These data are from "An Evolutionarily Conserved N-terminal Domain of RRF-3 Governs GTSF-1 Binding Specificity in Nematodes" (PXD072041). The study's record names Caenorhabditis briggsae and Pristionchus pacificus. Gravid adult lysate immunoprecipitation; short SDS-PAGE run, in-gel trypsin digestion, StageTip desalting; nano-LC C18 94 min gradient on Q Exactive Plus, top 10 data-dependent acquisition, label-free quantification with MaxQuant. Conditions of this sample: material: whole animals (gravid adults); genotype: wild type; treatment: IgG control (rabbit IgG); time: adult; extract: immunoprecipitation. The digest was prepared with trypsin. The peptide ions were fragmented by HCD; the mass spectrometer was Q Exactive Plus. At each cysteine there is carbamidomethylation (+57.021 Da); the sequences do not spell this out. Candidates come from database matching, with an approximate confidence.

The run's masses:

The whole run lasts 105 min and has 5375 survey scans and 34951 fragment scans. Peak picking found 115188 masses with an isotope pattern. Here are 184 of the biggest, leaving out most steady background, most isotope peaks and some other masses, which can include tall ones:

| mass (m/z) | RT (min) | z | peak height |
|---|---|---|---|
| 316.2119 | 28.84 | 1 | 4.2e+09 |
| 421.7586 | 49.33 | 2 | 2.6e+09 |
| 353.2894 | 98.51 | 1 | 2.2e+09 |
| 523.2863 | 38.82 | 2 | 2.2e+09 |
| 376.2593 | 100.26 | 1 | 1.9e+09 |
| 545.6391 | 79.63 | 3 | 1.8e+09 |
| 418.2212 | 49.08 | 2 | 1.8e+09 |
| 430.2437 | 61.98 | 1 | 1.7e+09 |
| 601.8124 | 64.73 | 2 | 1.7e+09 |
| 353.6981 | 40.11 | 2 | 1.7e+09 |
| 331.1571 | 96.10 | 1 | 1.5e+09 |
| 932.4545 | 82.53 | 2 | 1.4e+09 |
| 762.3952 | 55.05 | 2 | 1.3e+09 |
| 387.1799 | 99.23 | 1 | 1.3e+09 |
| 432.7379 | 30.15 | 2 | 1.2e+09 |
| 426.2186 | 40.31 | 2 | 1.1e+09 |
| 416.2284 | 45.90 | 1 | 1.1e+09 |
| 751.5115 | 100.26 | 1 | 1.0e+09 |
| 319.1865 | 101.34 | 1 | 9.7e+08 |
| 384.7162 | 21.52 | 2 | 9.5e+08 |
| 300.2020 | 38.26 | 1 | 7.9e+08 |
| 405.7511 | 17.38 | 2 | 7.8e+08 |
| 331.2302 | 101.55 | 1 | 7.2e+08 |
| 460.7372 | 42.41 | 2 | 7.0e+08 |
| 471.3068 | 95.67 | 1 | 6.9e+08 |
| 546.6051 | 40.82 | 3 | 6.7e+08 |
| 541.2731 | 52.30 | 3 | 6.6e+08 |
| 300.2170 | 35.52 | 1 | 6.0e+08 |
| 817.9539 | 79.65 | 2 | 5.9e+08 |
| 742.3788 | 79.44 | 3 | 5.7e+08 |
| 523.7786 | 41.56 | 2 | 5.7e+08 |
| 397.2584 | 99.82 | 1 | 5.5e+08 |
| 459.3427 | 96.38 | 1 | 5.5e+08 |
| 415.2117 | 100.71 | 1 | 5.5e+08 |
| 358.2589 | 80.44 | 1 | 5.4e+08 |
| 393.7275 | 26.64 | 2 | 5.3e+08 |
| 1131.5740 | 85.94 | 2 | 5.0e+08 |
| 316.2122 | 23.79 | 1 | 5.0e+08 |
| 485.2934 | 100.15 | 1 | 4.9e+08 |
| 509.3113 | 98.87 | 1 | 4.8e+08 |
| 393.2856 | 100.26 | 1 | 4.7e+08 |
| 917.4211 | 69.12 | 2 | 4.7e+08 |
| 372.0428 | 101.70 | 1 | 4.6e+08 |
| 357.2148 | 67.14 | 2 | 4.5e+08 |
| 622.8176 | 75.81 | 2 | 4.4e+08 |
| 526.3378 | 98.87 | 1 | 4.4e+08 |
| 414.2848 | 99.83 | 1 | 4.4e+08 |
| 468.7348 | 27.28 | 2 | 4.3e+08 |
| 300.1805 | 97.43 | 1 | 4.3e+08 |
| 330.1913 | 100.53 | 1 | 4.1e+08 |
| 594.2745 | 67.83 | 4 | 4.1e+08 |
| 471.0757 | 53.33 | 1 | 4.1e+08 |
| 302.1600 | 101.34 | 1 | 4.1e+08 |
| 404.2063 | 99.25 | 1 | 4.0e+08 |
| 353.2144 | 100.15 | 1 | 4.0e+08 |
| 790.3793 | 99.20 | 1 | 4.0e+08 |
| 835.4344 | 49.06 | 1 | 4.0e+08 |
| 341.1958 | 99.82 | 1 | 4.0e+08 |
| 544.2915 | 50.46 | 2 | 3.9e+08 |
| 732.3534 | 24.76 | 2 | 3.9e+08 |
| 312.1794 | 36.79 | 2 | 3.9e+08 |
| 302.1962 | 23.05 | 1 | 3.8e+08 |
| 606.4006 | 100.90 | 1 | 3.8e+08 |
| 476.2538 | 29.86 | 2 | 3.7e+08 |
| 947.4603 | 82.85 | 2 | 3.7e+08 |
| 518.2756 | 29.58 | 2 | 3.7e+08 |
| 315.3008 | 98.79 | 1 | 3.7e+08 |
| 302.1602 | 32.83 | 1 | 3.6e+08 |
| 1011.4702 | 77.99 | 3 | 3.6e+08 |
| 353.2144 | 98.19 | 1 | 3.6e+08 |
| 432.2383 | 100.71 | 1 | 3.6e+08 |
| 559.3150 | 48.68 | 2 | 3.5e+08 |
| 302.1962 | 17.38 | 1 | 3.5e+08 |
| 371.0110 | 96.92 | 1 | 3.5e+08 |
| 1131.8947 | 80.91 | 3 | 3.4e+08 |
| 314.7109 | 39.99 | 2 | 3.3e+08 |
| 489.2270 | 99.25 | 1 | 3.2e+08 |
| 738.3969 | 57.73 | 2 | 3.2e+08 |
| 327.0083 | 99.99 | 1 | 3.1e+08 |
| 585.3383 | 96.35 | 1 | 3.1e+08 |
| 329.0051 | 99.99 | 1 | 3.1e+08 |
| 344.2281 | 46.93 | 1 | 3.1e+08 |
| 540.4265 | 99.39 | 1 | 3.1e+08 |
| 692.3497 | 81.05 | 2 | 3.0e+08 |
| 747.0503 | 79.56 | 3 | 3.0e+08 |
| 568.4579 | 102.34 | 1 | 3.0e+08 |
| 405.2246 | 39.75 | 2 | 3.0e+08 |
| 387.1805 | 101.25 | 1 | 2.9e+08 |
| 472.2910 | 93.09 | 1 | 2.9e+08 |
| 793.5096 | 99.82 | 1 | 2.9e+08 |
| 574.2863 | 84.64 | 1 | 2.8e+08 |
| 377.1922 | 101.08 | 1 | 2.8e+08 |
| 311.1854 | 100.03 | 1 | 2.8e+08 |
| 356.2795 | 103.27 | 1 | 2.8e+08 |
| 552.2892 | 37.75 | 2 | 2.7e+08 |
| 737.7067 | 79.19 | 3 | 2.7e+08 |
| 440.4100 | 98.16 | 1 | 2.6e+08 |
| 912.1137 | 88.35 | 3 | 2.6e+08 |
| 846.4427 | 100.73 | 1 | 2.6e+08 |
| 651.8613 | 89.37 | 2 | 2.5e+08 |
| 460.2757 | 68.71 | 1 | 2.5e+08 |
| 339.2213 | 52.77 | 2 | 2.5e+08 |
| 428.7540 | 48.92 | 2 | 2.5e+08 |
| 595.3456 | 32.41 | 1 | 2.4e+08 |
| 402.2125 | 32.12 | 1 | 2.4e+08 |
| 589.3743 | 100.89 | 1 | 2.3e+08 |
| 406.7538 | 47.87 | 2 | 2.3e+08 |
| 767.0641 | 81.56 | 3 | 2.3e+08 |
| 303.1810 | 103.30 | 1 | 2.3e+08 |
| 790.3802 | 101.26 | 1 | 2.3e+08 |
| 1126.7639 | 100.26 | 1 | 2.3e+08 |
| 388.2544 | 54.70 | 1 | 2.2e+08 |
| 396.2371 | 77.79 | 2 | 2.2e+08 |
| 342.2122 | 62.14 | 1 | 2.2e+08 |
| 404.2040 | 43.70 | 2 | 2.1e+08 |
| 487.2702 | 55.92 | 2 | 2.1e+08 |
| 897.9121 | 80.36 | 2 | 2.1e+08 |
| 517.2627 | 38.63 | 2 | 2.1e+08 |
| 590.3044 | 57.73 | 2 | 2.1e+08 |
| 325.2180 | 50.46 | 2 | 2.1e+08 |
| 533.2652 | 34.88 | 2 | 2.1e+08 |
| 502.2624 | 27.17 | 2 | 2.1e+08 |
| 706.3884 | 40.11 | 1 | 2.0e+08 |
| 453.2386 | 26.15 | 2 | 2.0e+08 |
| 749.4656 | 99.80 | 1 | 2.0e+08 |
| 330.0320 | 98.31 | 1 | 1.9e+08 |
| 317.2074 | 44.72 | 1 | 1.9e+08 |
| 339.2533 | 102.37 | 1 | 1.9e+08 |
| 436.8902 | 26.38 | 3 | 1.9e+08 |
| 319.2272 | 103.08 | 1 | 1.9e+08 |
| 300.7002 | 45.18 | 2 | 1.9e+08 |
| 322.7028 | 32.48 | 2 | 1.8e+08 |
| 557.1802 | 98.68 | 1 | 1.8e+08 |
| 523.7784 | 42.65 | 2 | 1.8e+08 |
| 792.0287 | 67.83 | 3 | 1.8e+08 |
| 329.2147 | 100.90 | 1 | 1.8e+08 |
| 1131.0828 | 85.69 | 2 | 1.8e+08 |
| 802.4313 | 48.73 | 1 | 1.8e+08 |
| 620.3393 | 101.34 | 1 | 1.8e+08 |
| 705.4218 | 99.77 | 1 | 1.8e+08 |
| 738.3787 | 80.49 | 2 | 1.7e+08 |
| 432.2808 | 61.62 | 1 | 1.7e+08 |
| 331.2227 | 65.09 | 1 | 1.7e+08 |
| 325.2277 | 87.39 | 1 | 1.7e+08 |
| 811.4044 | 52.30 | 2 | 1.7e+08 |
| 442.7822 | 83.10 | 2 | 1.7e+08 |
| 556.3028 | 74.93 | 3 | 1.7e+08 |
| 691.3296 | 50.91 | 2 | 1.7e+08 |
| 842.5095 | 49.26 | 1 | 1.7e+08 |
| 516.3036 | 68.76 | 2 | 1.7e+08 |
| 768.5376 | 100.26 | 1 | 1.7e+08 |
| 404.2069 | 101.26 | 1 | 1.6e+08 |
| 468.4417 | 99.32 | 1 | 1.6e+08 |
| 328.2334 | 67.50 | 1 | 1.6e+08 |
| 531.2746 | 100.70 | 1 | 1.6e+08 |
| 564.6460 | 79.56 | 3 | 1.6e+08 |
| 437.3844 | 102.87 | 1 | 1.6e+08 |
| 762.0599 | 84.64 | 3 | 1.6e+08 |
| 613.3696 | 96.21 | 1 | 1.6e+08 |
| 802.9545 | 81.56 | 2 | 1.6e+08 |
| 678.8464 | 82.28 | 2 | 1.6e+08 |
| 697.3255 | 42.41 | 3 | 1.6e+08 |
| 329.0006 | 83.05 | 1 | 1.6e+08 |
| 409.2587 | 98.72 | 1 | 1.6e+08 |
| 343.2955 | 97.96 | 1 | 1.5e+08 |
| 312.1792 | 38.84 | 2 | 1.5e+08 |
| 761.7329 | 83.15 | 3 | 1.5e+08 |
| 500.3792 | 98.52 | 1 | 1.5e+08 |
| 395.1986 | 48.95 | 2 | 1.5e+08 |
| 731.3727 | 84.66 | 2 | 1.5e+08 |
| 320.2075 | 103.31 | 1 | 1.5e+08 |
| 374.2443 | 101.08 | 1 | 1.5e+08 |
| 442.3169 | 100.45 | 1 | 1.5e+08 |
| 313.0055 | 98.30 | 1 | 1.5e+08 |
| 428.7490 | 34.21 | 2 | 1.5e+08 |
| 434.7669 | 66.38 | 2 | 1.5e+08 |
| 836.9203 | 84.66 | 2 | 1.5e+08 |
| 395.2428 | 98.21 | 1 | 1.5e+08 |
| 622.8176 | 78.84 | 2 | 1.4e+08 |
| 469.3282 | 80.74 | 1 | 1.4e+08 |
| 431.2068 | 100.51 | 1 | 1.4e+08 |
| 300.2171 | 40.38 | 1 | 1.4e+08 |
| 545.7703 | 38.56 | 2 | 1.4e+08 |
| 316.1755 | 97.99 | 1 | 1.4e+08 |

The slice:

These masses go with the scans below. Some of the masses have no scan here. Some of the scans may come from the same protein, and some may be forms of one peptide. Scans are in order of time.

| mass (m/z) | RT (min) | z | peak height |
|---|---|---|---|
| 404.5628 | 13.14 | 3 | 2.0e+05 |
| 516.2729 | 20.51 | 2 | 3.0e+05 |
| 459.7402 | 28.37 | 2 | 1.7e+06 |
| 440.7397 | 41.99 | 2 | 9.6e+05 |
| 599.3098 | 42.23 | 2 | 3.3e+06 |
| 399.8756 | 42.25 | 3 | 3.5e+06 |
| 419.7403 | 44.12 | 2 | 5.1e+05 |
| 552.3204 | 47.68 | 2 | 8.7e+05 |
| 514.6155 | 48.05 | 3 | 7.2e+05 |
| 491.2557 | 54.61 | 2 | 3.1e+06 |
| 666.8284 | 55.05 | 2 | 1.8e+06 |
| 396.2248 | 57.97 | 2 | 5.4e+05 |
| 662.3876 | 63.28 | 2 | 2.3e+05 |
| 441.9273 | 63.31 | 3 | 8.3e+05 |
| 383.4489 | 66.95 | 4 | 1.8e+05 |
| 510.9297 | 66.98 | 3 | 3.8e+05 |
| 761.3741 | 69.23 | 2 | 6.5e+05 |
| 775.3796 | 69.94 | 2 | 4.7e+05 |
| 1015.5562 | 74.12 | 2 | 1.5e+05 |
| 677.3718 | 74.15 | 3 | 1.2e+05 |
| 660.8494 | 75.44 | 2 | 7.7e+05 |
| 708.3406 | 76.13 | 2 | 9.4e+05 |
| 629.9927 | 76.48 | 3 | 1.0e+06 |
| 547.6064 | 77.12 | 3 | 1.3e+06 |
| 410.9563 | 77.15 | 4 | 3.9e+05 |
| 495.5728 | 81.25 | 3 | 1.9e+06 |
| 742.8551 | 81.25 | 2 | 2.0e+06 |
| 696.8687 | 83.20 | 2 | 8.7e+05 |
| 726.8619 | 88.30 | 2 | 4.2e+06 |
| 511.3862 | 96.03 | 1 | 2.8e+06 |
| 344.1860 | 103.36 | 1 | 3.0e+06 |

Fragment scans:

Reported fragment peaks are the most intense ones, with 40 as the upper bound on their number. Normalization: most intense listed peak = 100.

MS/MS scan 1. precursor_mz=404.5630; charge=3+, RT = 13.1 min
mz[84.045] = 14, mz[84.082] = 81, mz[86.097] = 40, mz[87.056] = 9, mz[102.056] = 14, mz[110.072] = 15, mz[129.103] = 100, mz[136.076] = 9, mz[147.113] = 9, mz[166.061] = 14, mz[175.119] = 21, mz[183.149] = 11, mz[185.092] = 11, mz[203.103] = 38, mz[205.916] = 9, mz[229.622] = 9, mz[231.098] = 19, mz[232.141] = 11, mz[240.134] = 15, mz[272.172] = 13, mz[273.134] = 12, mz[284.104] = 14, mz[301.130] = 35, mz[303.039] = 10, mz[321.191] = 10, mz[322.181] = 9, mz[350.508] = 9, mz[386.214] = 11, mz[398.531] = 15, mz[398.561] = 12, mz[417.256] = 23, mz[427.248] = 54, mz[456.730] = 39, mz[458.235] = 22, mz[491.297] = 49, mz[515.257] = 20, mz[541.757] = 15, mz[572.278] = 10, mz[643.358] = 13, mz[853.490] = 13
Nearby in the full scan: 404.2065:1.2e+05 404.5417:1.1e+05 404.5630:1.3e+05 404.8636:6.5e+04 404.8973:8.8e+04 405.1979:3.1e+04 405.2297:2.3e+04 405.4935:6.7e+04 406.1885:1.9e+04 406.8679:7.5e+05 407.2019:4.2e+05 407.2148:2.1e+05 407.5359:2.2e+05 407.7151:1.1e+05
Best match: TEKPLKENPR
Confidence: firm
Source protein: Hypoxia up-regulated protein 1 (WBGene00097790, A0A2A6BZF4, Pristionchus pacificus)
Explained peaks:
84.045	imm. E-H2O
84.082	imm. K-NH3
86.097	imm. L/I
87.056	imm. N
102.056	imm. E
175.119	y1
203.103	a2
231.098	b2
272.172	y2
322.181	y5 2+
386.214	y3
398.561	precursor-H2O 3+
427.248	y7 2+
491.297	y8 2+
515.257	y4
643.358	y5
853.490	y7

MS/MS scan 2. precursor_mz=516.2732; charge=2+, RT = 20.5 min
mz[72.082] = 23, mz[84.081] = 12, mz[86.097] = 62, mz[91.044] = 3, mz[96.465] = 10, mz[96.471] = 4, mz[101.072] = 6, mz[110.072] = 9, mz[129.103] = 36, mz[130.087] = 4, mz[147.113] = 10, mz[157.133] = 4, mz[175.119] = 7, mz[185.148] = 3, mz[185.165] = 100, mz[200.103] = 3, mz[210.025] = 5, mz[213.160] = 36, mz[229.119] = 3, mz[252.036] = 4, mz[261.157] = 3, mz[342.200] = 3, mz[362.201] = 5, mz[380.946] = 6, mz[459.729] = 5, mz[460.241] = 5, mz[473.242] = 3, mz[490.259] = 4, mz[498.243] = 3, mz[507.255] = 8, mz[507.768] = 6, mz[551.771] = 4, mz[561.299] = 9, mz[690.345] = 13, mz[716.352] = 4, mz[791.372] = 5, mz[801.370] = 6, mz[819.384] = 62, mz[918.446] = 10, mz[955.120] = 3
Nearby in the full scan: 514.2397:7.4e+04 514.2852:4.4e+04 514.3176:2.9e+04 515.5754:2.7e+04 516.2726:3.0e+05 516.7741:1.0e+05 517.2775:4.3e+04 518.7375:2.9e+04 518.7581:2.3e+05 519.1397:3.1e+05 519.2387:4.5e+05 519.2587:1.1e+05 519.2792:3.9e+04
Best match: LVEEAQTNK
Confidence: firm
Source protein: P-type Cu(+) transporter (WBGene00114951, A0A2A6CQV6, Pristionchus pacificus)
Explained peaks:
72.082	imm. V
84.081	imm. K-NH3
86.097	imm. L/I
101.072	imm. Q
129.103	y1-H2O
130.087	y1-NH3
147.113	y1
185.165	a2
200.103	int AQ
213.160	b2
229.119	int VE
261.157	y2
342.200	b3
362.201	y3
459.729	y8 2+
473.242	y4-NH3
490.259	y4
507.768	precursor-NH3 2+
561.299	y5
690.345	y6
801.370	y7-H2O
819.384	y7
918.446	y8

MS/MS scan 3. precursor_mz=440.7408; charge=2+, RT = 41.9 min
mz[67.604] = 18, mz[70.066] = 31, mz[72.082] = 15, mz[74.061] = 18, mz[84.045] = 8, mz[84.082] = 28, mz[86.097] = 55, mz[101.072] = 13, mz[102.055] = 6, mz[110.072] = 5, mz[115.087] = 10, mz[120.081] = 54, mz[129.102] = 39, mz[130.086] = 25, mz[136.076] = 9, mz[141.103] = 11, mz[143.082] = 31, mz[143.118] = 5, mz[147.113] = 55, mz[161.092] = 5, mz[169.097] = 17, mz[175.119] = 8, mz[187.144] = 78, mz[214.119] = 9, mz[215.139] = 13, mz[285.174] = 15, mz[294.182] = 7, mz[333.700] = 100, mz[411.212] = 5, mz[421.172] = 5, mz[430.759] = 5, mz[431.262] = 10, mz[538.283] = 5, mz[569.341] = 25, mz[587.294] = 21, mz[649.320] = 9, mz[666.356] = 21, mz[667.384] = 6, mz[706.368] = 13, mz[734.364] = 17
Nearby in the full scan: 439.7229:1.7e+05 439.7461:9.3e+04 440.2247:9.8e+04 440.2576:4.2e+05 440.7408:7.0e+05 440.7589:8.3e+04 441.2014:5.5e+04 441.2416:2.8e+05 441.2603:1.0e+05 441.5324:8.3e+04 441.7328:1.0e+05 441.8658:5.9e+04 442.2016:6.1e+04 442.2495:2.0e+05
Best match: TLQEYVK
Confidence: speculative
Source protein: Hypoxia up-regulated protein 1 (WBGene00097790, A0A2A6BZF4, Pristionchus pacificus), if the peptide is right
Explained peaks:
72.082	imm. V
74.061	a1
84.045	imm. E-H2O
84.082	imm. K-NH3
86.097	imm. L/I
101.072	imm. Q
102.055	imm. E
129.102	y1-H2O
130.086	y1-NH3
136.076	imm. Y
147.113	y1
187.144	a2
215.139	b2
421.172	int QEY
538.283	y4
649.320	y5-NH3
666.356	y5
734.364	b6

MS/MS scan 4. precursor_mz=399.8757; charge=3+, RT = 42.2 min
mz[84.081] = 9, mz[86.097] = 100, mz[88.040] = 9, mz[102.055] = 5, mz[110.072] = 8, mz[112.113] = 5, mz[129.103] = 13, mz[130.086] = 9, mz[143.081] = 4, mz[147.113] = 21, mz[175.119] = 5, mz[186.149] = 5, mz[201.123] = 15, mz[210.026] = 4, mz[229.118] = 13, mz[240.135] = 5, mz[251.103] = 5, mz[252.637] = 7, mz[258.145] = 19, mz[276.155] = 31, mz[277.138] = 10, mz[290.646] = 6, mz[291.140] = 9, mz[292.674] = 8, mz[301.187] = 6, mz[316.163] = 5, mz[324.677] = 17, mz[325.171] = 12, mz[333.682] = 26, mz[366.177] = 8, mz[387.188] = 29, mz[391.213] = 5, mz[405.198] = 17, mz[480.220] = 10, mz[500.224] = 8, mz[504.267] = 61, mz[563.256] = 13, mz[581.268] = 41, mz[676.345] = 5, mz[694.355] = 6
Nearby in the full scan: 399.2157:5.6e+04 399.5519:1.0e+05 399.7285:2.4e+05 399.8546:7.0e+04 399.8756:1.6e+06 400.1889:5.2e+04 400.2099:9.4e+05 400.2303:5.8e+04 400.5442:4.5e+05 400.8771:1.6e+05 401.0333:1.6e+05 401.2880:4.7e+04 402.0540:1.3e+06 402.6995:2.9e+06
Best match: DLHNTLVEEK
Confidence: firm
Source protein: Thioredoxin-related transmembrane protein 1 (WBGene00280427, A0A2A6C190, Pristionchus pacificus)
Explained peaks:
84.081	imm. K-NH3
86.097	imm. L/I
88.040	a1
102.055	imm. E
110.072	imm. H
129.103	y1-H2O
130.086	y1-NH3
147.113	y1
201.123	a2
229.118	b2
252.637	y4 2+
258.145	y2-H2O
276.155	y2
291.140	b5 2+
366.177	b3
387.188	y3-H2O
405.198	y3
480.220	b4
504.267	y4
563.256	b5-H2O
581.268	b5
676.345	b6-H2O
694.355	b6

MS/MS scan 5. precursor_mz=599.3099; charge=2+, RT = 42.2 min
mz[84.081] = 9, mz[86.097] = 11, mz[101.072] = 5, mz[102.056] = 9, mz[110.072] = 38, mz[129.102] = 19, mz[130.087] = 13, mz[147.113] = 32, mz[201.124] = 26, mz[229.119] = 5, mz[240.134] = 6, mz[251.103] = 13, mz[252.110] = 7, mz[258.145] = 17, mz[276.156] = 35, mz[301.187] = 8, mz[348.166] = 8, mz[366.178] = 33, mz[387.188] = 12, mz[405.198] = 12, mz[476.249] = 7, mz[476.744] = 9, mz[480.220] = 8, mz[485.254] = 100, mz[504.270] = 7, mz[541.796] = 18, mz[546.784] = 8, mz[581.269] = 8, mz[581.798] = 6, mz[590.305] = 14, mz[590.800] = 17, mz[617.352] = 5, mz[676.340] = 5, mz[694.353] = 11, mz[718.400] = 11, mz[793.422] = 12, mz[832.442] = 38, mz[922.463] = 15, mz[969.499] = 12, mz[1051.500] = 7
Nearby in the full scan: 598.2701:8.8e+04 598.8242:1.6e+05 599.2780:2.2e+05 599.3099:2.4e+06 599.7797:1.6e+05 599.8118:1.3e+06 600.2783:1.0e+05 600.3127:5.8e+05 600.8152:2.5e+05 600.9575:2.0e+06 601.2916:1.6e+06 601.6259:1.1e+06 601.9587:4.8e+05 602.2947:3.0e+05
The same neutral mass as scan 4, in a different charge state and at about the same time. The peaks in common include scan 4's b3, b4, b5, b6, y1, y2, y3 and y4.
Best match: DLHNTLVEEK
Confidence: firm
Source protein: Thioredoxin-related transmembrane protein 1 (WBGene00280427, A0A2A6C190, Pristionchus pacificus)
Explained peaks:
84.081	imm. K-NH3
86.097	imm. L/I
102.056	imm. E
110.072	imm. H
129.102	y1-H2O
130.087	y1-NH3
147.113	y1
201.124	a2
229.119	b2
252.110	int HN
258.145	y2-H2O
276.156	y2
348.166	b3-H2O
366.178	b3
387.188	y3-H2O
405.198	y3
476.249	y8-H2O 2+
476.744	y8-NH3 2+
480.220	b4
485.254	y8 2+
504.270	y4
541.796	y9 2+
581.269	b5
590.305	precursor-H2O 2+
590.800	precursor-NH3 2+
617.352	y5
676.340	b6-H2O
694.353	b6
718.400	y6
793.422	b7
832.442	y7
922.463	b8
969.499	y8
1051.500	b9

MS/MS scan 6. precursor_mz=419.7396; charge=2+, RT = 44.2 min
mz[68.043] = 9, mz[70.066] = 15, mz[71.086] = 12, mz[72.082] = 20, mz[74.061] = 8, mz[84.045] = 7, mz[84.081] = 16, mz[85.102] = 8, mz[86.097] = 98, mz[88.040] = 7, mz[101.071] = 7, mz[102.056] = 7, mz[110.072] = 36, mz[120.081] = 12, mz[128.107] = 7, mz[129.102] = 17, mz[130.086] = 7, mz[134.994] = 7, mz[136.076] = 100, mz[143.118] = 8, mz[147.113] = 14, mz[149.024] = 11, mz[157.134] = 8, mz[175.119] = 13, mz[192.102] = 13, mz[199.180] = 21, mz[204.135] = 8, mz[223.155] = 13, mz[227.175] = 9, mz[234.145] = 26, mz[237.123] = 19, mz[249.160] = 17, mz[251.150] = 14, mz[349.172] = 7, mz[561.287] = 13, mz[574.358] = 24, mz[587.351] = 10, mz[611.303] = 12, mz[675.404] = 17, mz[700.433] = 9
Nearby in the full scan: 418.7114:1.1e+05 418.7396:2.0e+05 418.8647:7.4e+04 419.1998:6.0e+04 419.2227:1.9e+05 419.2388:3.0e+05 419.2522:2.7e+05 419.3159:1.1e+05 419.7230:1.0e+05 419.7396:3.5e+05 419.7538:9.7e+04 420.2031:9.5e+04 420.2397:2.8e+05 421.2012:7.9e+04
Best match: YTGIGLSK
Confidence: fair
Source protein: Uncharacterized protein (WBGene00276607, A0A2A6B5E8, Pristionchus pacificus), if the peptide is right
Explained peaks:
74.061	imm. T
84.081	imm. K-NH3
86.097	imm. L/I
129.102	y1-H2O
130.086	y1-NH3
136.076	imm. Y
147.113	y1
234.145	y2
237.123	a2
574.358	y6
675.404	y7

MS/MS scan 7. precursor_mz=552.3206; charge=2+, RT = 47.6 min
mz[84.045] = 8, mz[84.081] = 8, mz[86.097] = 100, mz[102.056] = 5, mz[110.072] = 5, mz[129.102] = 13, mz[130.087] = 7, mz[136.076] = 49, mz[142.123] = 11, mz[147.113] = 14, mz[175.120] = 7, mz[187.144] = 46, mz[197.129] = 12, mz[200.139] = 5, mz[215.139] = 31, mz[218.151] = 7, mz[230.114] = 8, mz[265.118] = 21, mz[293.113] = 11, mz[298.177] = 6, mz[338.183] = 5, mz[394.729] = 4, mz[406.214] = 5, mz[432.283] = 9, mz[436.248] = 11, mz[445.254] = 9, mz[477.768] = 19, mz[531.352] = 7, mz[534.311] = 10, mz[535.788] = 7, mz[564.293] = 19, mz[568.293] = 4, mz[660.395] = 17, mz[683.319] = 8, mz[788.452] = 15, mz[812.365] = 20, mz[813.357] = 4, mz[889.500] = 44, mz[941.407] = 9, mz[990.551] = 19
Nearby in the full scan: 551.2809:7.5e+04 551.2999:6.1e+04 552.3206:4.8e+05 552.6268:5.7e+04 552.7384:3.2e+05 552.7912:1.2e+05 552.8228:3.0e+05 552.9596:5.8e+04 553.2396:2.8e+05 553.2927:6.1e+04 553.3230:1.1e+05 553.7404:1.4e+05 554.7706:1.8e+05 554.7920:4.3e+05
Best match: ITTQEVTLAK
Confidence: firm
Source protein: Uncharacterized protein (WBGene00276607, A0A2A6B5E8, Pristionchus pacificus)
Explained peaks:
84.045	imm. E-H2O
84.081	imm. K-NH3
86.097	imm. L/I
102.056	imm. E
129.102	y1-H2O
130.087	y1-NH3
147.113	y1
187.144	a2
197.129	b2-H2O
200.139	y2-H2O
215.139	b2
218.151	y2
230.114	int TQ
298.177	b3-H2O
394.729	y7 2+
432.283	y4
436.248	y8-H2O 2+
445.254	y8 2+
531.352	y5
660.395	y6
788.452	y7
889.500	y8
990.551	y9

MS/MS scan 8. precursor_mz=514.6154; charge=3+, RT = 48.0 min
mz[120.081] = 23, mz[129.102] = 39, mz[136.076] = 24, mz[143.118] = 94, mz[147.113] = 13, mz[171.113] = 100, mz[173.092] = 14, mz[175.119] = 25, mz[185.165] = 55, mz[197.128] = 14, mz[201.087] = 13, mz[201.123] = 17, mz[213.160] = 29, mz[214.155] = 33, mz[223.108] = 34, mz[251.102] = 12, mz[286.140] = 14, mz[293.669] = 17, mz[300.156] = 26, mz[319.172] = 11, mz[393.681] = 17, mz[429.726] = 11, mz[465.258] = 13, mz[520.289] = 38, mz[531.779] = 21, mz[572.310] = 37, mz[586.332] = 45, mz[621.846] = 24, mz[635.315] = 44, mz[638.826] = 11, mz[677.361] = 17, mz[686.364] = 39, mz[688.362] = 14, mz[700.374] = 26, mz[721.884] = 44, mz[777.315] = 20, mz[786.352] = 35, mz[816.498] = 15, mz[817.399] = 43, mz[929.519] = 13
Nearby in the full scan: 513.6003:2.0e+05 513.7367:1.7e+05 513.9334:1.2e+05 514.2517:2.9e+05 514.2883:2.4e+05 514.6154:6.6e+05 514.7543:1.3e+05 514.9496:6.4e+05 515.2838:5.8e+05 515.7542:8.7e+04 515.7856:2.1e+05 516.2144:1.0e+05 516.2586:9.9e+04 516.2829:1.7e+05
Best match: VAEVDVTKNPGLSGR
Confidence: firm
Source protein: Thioredoxin-related transmembrane protein 1 (WBGene00280427, A0A2A6C190, Pristionchus pacificus)
Explained peaks:
143.118	a2
171.113	b2
173.092	int AE-CO
175.119	y1
201.087	int AE
201.123	int VT
293.669	y6 2+
300.156	b3
319.172	y3
465.258	y9 2+
572.310	y11 2+
586.332	y6
621.846	y12 2+
677.361	y13-H2O 2+
686.364	y13 2+
700.374	y7
721.884	y14 2+
929.519	y9

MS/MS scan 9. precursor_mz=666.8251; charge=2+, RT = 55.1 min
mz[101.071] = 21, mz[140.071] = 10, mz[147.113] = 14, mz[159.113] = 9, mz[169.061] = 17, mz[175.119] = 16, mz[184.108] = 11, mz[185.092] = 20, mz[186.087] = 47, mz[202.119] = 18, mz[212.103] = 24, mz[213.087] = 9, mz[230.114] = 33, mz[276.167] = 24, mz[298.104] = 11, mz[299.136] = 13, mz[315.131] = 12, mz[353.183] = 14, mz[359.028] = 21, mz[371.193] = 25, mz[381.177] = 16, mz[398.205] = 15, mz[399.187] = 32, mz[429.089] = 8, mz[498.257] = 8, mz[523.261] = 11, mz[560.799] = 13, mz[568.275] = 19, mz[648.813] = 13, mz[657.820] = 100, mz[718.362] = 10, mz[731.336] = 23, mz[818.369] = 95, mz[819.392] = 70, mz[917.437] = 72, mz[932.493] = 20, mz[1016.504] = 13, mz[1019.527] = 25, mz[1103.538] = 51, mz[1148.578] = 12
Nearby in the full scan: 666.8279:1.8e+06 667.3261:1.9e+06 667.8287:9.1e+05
Best match: QTSVVSYYETR
Confidence: firm
Source protein: Uncharacterized protein (WBGene00276607, A0A2A6B5E8, Pristionchus pacificus)
Explained peaks:
101.071	a1
175.119	y1
202.119	a2
212.103	b2-H2O
213.087	b2-NH3
230.114	b2
276.167	y2
299.136	b3-H2O
398.205	b4-H2O
399.187	b4-NH3
498.257	b5-NH3
568.275	y4
657.820	precursor-H2O 2+
731.336	y5
818.369	y6
917.437	y7
1016.504	y8
1103.538	y9

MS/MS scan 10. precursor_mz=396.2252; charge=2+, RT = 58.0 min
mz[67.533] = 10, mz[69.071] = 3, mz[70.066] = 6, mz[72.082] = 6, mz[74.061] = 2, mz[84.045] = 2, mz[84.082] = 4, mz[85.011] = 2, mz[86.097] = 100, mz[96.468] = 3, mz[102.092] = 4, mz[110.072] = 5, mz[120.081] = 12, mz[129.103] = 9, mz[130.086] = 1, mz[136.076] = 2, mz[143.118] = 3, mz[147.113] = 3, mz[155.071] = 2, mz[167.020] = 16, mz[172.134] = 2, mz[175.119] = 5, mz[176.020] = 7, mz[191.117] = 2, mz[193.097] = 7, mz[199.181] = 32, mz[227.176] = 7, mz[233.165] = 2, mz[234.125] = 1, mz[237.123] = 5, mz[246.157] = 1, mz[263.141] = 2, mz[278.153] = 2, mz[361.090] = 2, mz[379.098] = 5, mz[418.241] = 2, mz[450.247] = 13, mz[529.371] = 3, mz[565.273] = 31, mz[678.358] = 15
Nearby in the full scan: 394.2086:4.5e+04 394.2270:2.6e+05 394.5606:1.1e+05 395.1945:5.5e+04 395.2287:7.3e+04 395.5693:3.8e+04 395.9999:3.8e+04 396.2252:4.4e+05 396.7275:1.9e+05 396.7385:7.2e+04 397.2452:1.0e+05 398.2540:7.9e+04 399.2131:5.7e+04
Best match: ILDGFAR
Confidence: firm
Source protein: Hypoxia up-regulated protein 1 (WBGene00097790, A0A2A6BZF4, Pristionchus pacificus)
Explained peaks:
86.097	imm. L/I
120.081	imm. F
175.119	y1
199.181	a2
227.176	b2
246.157	y2
450.247	y4
565.273	y5
678.358	y6

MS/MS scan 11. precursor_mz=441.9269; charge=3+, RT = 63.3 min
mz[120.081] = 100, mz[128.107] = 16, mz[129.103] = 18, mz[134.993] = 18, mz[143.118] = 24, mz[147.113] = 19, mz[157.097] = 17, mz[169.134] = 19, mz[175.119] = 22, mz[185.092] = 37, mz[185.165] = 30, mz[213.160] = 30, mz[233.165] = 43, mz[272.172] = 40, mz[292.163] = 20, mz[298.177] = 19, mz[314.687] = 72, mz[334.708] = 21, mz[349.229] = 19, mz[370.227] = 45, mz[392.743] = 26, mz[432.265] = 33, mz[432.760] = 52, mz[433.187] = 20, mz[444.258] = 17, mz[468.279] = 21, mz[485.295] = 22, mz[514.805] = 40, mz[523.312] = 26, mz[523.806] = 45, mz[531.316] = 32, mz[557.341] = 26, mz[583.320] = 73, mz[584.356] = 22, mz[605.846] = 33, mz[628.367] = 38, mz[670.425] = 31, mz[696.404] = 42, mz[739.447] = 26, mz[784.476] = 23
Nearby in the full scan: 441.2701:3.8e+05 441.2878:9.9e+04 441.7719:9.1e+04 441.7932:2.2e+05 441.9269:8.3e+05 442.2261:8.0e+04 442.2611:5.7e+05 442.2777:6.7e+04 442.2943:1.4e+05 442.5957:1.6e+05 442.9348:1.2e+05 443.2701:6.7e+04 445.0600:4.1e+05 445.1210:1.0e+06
Best match: ITRPDLPGVIDK
Confidence: good
Source protein: Uncharacterized protein (WBGene00276607, A0A2A6B5E8, Pristionchus pacificus)
Explained peaks:
129.103	y1-H2O
147.113	y1
292.163	b5 2+
314.687	y6 2+
523.312	b10-NH3 2+
531.316	y5
583.320	b5
605.846	y11 2+
628.367	y6
696.404	b6

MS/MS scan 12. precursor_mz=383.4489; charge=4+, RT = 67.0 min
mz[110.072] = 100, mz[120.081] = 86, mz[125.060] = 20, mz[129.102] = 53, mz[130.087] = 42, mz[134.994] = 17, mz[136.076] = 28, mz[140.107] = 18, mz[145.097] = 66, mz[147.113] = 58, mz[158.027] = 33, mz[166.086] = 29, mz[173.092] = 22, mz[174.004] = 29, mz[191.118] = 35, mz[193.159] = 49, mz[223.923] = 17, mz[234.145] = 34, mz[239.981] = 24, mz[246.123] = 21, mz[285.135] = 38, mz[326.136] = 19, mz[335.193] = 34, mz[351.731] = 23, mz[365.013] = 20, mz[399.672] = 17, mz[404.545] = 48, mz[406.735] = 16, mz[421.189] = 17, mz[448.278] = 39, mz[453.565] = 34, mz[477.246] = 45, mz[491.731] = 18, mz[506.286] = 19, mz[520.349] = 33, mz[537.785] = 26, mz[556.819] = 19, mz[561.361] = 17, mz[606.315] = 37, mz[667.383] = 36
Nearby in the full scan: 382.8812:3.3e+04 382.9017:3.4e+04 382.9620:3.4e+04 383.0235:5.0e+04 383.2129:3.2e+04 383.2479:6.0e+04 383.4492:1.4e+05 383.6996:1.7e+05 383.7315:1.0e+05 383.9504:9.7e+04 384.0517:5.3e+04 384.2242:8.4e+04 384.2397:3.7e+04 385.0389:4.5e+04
Best match: TAFHFDNHLLTSK
Confidence: firm
Source protein: Uncharacterized protein (WBGene00276607, A0A2A6B5E8, Pristionchus pacificus)
Explained peaks:
110.072	imm. H
120.081	imm. F
129.102	y1-H2O
130.087	y1-NH3
145.097	a2
147.113	y1
173.092	b2
234.145	y2
285.135	int FH
335.193	y3
404.545	y10 3+
406.735	y7 2+
448.278	y4
453.565	y11 3+
477.246	y12 3+
537.785	y9 2+
561.361	y5
606.315	y10 2+

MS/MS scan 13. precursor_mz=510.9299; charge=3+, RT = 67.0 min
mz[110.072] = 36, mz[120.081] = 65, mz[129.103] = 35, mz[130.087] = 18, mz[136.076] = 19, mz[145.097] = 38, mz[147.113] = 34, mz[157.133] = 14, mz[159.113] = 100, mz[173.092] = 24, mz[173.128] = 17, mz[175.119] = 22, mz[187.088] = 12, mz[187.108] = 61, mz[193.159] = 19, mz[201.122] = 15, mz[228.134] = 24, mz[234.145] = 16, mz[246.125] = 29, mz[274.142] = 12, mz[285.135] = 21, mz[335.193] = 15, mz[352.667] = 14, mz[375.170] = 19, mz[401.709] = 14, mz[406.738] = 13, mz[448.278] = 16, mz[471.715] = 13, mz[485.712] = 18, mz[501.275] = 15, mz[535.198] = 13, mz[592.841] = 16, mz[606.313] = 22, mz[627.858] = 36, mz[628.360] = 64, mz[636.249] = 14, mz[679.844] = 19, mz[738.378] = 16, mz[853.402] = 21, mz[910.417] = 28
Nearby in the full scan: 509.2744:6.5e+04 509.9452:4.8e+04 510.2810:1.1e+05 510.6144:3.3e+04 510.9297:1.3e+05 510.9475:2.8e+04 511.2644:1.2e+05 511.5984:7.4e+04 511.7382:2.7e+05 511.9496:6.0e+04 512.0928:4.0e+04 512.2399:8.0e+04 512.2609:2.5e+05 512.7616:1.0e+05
The same neutral mass as scan 12, in a different charge state and at about the same time. Recurring here: that scan's b2, y1, y2, y3, y4, y7 2+ and y10 2+.
Best match: TAFHFDNHLLTSK
Confidence: firm
Source protein: Uncharacterized protein (WBGene00276607, A0A2A6B5E8, Pristionchus pacificus)
Explained peaks:
110.072	imm. H
120.081	imm. F
129.103	y1-H2O
130.087	y1-NH3
145.097	a2
147.113	y1
173.092	b2
234.145	y2
335.193	y3
406.738	y7 2+
448.278	y4
485.712	b8 2+
606.313	y10 2+
679.844	y11 2+

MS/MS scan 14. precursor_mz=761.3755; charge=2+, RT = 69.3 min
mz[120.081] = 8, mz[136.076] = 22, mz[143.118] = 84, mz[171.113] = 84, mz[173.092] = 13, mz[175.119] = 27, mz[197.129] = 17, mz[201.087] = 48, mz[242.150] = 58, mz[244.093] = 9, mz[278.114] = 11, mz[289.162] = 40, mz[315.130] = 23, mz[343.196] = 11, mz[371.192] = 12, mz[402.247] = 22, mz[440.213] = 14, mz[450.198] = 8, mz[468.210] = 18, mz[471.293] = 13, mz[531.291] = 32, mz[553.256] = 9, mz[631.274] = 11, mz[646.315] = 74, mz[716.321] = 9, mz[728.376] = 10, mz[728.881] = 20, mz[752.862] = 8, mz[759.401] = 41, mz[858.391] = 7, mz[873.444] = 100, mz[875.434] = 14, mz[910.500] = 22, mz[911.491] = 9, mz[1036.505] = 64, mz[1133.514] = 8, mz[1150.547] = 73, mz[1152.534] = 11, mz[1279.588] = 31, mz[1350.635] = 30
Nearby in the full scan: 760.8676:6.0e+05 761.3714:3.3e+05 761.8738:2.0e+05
Best match: GIAENYNLDEINR picked at isotope +1
Confidence: firm
Source protein: Uncharacterized protein (WBGene00276607, A0A2A6B5E8, Pristionchus pacificus)
Explained peaks:
136.076	imm. Y
143.118	a2
171.113	b2
173.092	int AE-CO
175.119	y1
201.087	int AE
242.150	b3
244.093	int EN
278.114	int NY
289.162	y2
315.130	int AEN
343.196	a4
371.192	b4
402.247	y3
468.210	b5-NH3
531.291	y4
631.274	b6-NH3
646.315	y5
759.401	y6
873.444	y7
875.434	b8
1036.505	y8
1133.514	y9-NH3
1150.547	y9
1279.588	y10
1350.635	y11

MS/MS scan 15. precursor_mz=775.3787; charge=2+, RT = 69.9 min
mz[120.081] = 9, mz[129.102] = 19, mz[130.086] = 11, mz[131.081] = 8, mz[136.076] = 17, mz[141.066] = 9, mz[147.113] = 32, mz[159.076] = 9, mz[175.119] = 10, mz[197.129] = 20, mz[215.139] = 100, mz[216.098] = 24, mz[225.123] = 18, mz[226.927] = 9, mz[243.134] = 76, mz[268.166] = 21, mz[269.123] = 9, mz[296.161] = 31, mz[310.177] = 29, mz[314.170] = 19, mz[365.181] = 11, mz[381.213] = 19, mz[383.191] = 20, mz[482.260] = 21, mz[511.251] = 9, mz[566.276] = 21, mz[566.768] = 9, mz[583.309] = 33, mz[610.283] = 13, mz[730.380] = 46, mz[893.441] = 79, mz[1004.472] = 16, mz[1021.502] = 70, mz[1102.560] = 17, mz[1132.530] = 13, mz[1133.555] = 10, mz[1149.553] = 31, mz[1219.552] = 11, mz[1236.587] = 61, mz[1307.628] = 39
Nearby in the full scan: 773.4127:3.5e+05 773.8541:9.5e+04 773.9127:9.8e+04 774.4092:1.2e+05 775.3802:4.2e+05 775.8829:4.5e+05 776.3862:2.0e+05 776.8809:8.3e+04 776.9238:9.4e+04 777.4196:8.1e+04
Best match: ELASQQYFTTAYK
Confidence: firm
Source protein: Uncharacterized protein (WBGene00276607, A0A2A6B5E8, Pristionchus pacificus)
Explained peaks:
120.081	imm. F
129.102	y1-H2O
130.086	y1-NH3
131.081	int AS-CO
136.076	imm. Y
141.066	int AS-H2O
147.113	y1
159.076	int AS
215.139	a2
216.098	int SQ
225.123	b2-H2O
243.134	b2
296.161	b3-H2O
310.177	y2
314.170	b3
381.213	y3
383.191	b4-H2O
482.260	y4
511.251	y8 2+
566.276	y5-NH3
566.768	y9-NH3 2+
583.309	y5
610.283	y10-NH3 2+
730.380	y6
893.441	y7
1004.472	y8-NH3
1021.502	y8
1132.530	y9-NH3
1149.553	y9
1219.552	y10-NH3
1236.587	y10
1307.628	y11

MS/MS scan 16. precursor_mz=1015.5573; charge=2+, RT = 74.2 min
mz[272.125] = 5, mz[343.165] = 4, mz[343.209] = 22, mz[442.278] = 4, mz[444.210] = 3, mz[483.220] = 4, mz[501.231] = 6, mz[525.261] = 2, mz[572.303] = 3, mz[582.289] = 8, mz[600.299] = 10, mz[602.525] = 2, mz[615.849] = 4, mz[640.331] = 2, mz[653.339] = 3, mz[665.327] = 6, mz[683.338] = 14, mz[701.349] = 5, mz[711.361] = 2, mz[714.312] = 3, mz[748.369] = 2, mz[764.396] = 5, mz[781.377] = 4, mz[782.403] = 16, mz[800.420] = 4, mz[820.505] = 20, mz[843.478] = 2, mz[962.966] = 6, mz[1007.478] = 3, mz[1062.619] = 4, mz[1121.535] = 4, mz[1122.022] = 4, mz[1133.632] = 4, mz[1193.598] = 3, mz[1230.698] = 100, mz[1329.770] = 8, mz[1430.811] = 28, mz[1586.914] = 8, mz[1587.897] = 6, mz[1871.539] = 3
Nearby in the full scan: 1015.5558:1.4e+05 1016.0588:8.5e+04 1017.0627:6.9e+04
Best match: AAEATGVTVPANQPPLAVPAR
Confidence: firm
Source protein: Uncharacterized protein (WBGene00276607, A0A2A6B5E8, Pristionchus pacificus)
Explained peaks:
272.125	b3
343.165	b4
343.209	y3
442.278	y4
444.210	b5
483.220	b6-H2O
501.231	b6
572.303	a7
582.289	b7-H2O
600.299	b7
615.849	y12 2+
683.338	b8-H2O
701.349	b8
782.403	b9-H2O
800.420	b9
820.505	y8
1062.619	y10
1133.632	y11
1193.598	b13-NH3
1230.698	y12
1329.770	y13
1430.811	y14
1586.914	y16

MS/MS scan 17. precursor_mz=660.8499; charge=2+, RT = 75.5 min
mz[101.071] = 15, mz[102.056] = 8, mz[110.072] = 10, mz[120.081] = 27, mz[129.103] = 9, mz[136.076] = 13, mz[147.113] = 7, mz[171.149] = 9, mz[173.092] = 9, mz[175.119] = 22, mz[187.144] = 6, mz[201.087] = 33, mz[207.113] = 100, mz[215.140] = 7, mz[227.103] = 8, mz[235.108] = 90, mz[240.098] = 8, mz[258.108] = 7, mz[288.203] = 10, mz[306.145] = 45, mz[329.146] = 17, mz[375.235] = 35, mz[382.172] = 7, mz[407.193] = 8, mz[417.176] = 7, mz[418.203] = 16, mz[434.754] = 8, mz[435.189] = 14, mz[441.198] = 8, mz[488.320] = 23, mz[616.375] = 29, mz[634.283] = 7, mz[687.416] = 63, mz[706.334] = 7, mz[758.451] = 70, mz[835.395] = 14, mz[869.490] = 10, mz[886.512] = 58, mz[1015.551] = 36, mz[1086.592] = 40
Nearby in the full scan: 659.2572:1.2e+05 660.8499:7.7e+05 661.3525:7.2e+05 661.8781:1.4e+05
Best match: SFAEQAAQLSLR
Confidence: firm
Source protein: Hypoxia up-regulated protein 1 (WBGene00097790, A0A2A6BZF4, Pristionchus pacificus)
Explained peaks:
101.071	imm. Q
102.056	imm. E
120.081	imm. F
173.092	int AE-CO
175.119	y1
201.087	int AE
207.113	a2
235.108	b2
240.098	int EQ-H2O
258.108	int EQ
288.203	y2
306.145	b3
329.146	int AEQ
375.235	y3
407.193	a4
417.176	b4-H2O
434.754	y8-H2O 2+
435.189	b4
488.320	y4
616.375	y5
634.283	b6
687.416	y6
758.451	y7
869.490	y8-NH3
886.512	y8
1015.551	y9
1086.592	y10

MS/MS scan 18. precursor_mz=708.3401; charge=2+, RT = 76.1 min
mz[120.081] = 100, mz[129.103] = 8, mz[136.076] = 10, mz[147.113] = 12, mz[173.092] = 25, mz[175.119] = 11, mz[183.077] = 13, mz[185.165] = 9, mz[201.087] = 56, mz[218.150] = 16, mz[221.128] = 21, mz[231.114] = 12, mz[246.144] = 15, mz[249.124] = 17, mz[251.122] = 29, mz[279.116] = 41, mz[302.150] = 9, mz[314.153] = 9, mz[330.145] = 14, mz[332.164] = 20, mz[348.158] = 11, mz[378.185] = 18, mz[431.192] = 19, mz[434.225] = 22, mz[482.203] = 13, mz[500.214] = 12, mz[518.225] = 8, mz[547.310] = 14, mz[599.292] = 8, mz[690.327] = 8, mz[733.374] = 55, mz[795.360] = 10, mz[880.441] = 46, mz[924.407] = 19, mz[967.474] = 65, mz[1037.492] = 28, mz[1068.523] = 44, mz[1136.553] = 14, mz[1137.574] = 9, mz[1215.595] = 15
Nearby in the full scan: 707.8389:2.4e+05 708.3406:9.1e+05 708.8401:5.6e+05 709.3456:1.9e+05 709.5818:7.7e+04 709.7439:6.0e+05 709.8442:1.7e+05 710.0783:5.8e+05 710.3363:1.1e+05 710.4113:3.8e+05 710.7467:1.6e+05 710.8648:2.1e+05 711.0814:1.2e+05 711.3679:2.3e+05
Best match: EAFTSFGEISEAK
Confidence: firm
Source protein: Tiar-2 (WBGene00111905, A0A2A6CXH5, Pristionchus pacificus)
Explained peaks:
120.081	imm. F
129.103	y1-H2O
147.113	y1
173.092	a2
183.077	b2-H2O
201.087	b2
218.150	y2
221.128	int FT-CO
231.114	int FT-H2O
249.124	int FT
330.145	b3-H2O
348.158	b3
431.192	b4-H2O
434.225	y4
518.225	b5-H2O
547.310	y5
599.292	y11-H2O 2+
733.374	y7
880.441	y8
967.474	y9
1068.523	y10
1215.595	y11

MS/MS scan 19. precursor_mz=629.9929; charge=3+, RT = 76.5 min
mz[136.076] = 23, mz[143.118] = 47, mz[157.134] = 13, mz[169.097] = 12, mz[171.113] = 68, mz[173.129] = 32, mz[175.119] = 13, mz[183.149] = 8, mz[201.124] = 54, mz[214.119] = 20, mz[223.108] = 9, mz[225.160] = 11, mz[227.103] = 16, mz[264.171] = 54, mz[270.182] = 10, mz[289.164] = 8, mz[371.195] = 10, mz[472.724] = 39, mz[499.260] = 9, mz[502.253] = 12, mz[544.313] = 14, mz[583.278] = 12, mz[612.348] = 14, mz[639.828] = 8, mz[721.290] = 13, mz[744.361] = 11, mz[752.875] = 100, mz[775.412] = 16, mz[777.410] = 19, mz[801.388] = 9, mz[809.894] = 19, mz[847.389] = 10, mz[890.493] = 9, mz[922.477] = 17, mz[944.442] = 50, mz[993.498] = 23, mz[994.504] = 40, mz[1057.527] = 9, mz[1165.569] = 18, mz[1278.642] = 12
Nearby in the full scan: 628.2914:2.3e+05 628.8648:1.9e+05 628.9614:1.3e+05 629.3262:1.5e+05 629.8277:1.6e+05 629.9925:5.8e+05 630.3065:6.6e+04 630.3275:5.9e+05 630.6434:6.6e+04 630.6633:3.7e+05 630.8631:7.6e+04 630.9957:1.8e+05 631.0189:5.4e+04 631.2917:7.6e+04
Best match: VAVNPELNEFYLQSHK
Confidence: firm
Source protein: Uncharacterized protein (WBGene00276607, A0A2A6B5E8, Pristionchus pacificus)
Explained peaks:
136.076	imm. Y
143.118	a2
171.113	b2
214.119	int VN
227.103	int PE
270.182	b3
499.260	y4
583.278	y9 2+
612.348	y5
639.828	y10 2+
744.361	y12-NH3 2+
752.875	y12 2+
775.412	y6
801.388	y13-NH3 2+
809.894	y13 2+
922.477	y7
1165.569	y9
1278.642	y10

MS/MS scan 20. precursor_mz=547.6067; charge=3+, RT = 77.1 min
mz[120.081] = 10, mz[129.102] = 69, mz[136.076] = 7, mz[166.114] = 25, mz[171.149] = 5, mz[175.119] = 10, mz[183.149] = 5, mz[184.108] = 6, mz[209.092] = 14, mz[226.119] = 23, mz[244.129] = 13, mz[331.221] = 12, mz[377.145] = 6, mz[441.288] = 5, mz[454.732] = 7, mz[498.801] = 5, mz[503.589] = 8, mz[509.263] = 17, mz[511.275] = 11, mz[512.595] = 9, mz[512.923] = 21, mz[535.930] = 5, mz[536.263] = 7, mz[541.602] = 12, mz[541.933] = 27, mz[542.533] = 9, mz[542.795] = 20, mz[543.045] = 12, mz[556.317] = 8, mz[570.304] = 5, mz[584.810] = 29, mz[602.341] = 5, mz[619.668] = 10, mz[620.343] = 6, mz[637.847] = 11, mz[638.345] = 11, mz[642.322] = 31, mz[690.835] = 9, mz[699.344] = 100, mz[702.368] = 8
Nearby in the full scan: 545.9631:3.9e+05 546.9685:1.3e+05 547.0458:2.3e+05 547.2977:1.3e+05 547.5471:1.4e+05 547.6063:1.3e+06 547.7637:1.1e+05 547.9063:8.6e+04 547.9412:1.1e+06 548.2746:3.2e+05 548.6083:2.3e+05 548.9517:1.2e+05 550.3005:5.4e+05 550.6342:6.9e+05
Best match: DKNDFISFVEDRR
Confidence: firm
Source protein: Thioredoxin-related transmembrane protein 1 (WBGene00280427, A0A2A6C190, Pristionchus pacificus)
Explained peaks:
120.081	imm. F
166.114	y2 2+
175.119	y1
226.119	b2-H2O
244.129	b2
331.221	y2
377.145	int NDF
454.732	y7 2+
509.263	y12 3+
511.275	y8 2+
541.602	precursor-H2O 3+
541.933	precursor-NH3 3+
584.810	y9 2+
642.322	y10 2+
690.835	y11-NH3 2+
699.344	y11 2+

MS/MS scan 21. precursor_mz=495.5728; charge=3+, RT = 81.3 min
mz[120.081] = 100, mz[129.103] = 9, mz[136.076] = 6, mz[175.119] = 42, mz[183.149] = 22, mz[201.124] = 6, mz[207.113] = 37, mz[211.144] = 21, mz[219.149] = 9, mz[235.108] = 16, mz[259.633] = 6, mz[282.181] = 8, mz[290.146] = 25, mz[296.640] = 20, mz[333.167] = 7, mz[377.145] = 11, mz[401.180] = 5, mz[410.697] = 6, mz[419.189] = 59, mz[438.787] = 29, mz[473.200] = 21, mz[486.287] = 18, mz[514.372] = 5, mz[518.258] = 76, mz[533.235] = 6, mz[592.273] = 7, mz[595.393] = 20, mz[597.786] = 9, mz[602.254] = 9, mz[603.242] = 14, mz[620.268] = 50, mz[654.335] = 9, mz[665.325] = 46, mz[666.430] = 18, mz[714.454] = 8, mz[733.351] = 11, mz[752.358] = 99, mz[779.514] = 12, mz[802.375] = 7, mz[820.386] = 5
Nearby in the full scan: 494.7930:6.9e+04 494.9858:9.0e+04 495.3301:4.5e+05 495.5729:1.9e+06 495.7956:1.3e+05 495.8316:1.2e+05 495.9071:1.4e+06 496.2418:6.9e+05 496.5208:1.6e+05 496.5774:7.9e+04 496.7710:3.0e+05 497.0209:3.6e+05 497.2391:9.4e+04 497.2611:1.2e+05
Best match: DKNDFISFVEDR
Confidence: firm
Source protein: Thioredoxin-related transmembrane protein 1 (WBGene00280427, A0A2A6C190, Pristionchus pacificus)
Explained peaks:
120.081	imm. F
175.119	y1
201.124	int IS
207.113	int SF-CO
235.108	int SF
259.633	y4 2+
290.146	y2
333.167	y5 2+
377.145	int NDF
401.180	y3-H2O
410.697	b7 2+
419.189	y3
473.200	b4
518.258	y4
592.273	a5
602.254	b5-H2O
603.242	b5-NH3
620.268	b5
665.325	y5
733.351	b6
752.358	y6
802.375	b7-H2O
820.386	b7

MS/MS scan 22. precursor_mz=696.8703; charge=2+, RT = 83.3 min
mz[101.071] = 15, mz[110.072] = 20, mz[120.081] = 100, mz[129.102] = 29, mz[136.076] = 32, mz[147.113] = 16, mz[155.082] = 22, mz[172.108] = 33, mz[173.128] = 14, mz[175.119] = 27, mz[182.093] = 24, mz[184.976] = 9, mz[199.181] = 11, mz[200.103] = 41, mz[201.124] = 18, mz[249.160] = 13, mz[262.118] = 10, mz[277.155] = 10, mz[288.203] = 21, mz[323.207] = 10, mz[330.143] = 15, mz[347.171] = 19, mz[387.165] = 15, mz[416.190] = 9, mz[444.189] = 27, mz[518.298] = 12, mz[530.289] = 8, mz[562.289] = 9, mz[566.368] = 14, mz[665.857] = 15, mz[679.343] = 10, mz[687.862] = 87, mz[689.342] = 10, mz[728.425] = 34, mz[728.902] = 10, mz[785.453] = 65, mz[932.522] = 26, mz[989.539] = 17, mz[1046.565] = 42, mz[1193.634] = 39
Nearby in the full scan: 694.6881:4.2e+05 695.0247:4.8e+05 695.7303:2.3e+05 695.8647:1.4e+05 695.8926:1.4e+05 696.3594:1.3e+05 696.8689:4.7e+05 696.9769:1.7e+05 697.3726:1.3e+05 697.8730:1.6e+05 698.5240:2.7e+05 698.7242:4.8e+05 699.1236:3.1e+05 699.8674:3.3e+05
Best match: QAFGGFGPITEIR
Confidence: firm
Source protein: Tiar-2 (WBGene00111905, A0A2A6CXH5, Pristionchus pacificus)
Explained peaks:
101.071	a1
120.081	imm. F
155.082	int GP
172.108	a2
175.119	y1
182.093	b2-H2O
200.103	b2
262.118	int FGG
288.203	y2
330.143	b3-NH3
347.171	b3
387.165	b4-NH3
444.189	b5-NH3
518.298	y4
687.862	precursor-H2O 2+
728.425	y6
785.453	y7
932.522	y8
989.539	y9
1046.565	y10
1193.634	y11

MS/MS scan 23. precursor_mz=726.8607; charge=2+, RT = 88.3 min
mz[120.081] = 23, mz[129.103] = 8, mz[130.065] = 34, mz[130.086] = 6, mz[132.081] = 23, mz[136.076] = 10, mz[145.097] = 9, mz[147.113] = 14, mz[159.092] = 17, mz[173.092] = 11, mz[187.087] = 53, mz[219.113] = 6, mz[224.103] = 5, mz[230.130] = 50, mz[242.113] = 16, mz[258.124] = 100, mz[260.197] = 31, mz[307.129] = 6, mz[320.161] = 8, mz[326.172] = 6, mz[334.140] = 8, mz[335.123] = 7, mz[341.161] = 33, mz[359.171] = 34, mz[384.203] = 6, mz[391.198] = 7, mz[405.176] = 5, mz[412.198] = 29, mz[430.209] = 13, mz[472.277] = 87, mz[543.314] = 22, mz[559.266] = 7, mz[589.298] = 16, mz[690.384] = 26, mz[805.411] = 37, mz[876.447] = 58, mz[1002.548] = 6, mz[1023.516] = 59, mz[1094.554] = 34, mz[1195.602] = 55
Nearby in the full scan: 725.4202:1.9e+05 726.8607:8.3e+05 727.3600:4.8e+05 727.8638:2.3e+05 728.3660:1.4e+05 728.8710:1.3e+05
Best match: AWTAFADFAPDLK
Confidence: firm
Source protein: Thioredoxin-related transmembrane protein 1 (WBGene00280427, A0A2A6C190, Pristionchus pacificus)
Explained peaks:
120.081	imm. F
129.103	y1-H2O
130.086	y1-NH3
145.097	int TA-CO
147.113	y1
159.092	imm. W
173.092	int TA
219.113	int AF
230.130	a2
258.124	b2
260.197	y2
320.161	int TAF
326.172	int PDL
334.140	int FAD
341.161	b3-H2O
359.171	b3
391.198	int TAFA
405.176	int AFAD
412.198	b4-H2O
430.209	b4
472.277	y4
543.314	y5
559.266	b5-H2O
589.298	y11-H2O 2+
690.384	y6
805.411	y7
876.447	y8
1023.516	y9
1094.554	y10
1195.602	y11

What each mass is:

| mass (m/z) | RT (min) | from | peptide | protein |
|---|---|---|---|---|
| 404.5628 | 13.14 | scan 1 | TEKPLKENPR | Hypoxia up-regulated protein 1 (A0A2A6BZF4) |
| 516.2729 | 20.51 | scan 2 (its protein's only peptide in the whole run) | LVEEAQTNK | P-type Cu(+) transporter (A0A2A6CQV6) (rests on one peptide) |
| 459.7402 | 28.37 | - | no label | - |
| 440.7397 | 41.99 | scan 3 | TLQEYVK (only a guess) | Hypoxia up-regulated protein 1 (A0A2A6BZF4), if the peptide is right |
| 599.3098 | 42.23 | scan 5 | DLHNTLVEEK | Thioredoxin-related transmembrane protein 1 (A0A2A6C190) |
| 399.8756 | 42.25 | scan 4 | DLHNTLVEEK | Thioredoxin-related transmembrane protein 1 (A0A2A6C190) |
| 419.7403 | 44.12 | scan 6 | YTGIGLSK (uncertain) | Uncharacterized protein (A0A2A6B5E8), if the peptide is right |
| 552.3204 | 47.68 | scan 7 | ITTQEVTLAK | Uncharacterized protein (A0A2A6B5E8) |
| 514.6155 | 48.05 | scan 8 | VAEVDVTKNPGLSGR | Thioredoxin-related transmembrane protein 1 (A0A2A6C190) |
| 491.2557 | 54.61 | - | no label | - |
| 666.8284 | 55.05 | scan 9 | QTSVVSYYETR | Uncharacterized protein (A0A2A6B5E8) |
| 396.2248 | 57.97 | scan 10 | ILDGFAR | Hypoxia up-regulated protein 1 (A0A2A6BZF4) |
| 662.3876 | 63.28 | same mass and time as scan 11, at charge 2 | ITRPDLPGVIDK | Uncharacterized protein (A0A2A6B5E8) |
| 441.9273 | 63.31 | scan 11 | ITRPDLPGVIDK | Uncharacterized protein (A0A2A6B5E8) |
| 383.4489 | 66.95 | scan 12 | TAFHFDNHLLTSK | Uncharacterized protein (A0A2A6B5E8) |
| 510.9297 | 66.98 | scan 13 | TAFHFDNHLLTSK | Uncharacterized protein (A0A2A6B5E8) |
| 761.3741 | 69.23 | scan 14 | GIAENYNLDEINR picked at isotope +1 | Uncharacterized protein (A0A2A6B5E8) |
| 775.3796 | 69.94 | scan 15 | ELASQQYFTTAYK | Uncharacterized protein (A0A2A6B5E8) |
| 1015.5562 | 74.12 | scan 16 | AAEATGVTVPANQPPLAVPAR | Uncharacterized protein (A0A2A6B5E8) |
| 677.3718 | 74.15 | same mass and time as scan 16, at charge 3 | AAEATGVTVPANQPPLAVPAR | Uncharacterized protein (A0A2A6B5E8) |
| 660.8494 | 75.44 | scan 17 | SFAEQAAQLSLR | Hypoxia up-regulated protein 1 (A0A2A6BZF4) |
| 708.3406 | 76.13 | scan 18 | EAFTSFGEISEAK | Tiar-2 (A0A2A6CXH5) |
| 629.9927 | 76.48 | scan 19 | VAVNPELNEFYLQSHK | Uncharacterized protein (A0A2A6B5E8) |
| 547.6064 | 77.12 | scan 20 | DKNDFISFVEDRR | Thioredoxin-related transmembrane protein 1 (A0A2A6C190) |
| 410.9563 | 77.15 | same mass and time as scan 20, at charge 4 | DKNDFISFVEDRR | Thioredoxin-related transmembrane protein 1 (A0A2A6C190) |
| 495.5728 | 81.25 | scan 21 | DKNDFISFVEDR | Thioredoxin-related transmembrane protein 1 (A0A2A6C190) |
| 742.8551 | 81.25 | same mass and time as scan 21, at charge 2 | DKNDFISFVEDR | Thioredoxin-related transmembrane protein 1 (A0A2A6C190) |
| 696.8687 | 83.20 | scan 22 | QAFGGFGPITEIR | Tiar-2 (A0A2A6CXH5) |
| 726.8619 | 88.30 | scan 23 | AWTAFADFAPDLK | Thioredoxin-related transmembrane protein 1 (A0A2A6C190) |
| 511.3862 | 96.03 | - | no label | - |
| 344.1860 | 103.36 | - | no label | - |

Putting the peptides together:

- Scans 1, 10 and 17: 3 peptides of Hypoxia up-regulated protein 1 (WBGene00097790, A0A2A6BZF4, Pristionchus pacificus). These scans cover residues 80-91, 287-296 and 676-682 of its 1047 residues. Scan 3 may belong here too.
- Scans 4, 5, 8, 20, 21 and 23: 5 peptides of Thioredoxin-related transmembrane protein 1 (WBGene00280427, A0A2A6C190, Pristionchus pacificus). These scans cover residues 57-69, 72-86, 111-123 and 156-165 of its 237 residues.
- Scans 7, 9, 11, 12, 13, 14, 15, 16 and 19: 8 peptides of Uncharacterized protein (WBGene00276607, A0A2A6B5E8, Pristionchus pacificus). These scans cover residues 300-312, 368-378, 383-394, 454-474, 603-612, 703-715, 832-847 and 916-928 of its 941 residues. Scan 6 may belong here too.
- Scans 18 and 22: 2 peptides of Tiar-2 (WBGene00111905, A0A2A6CXH5, Pristionchus pacificus). These scans cover residues 155-167 and 263-275 of its 419 residues.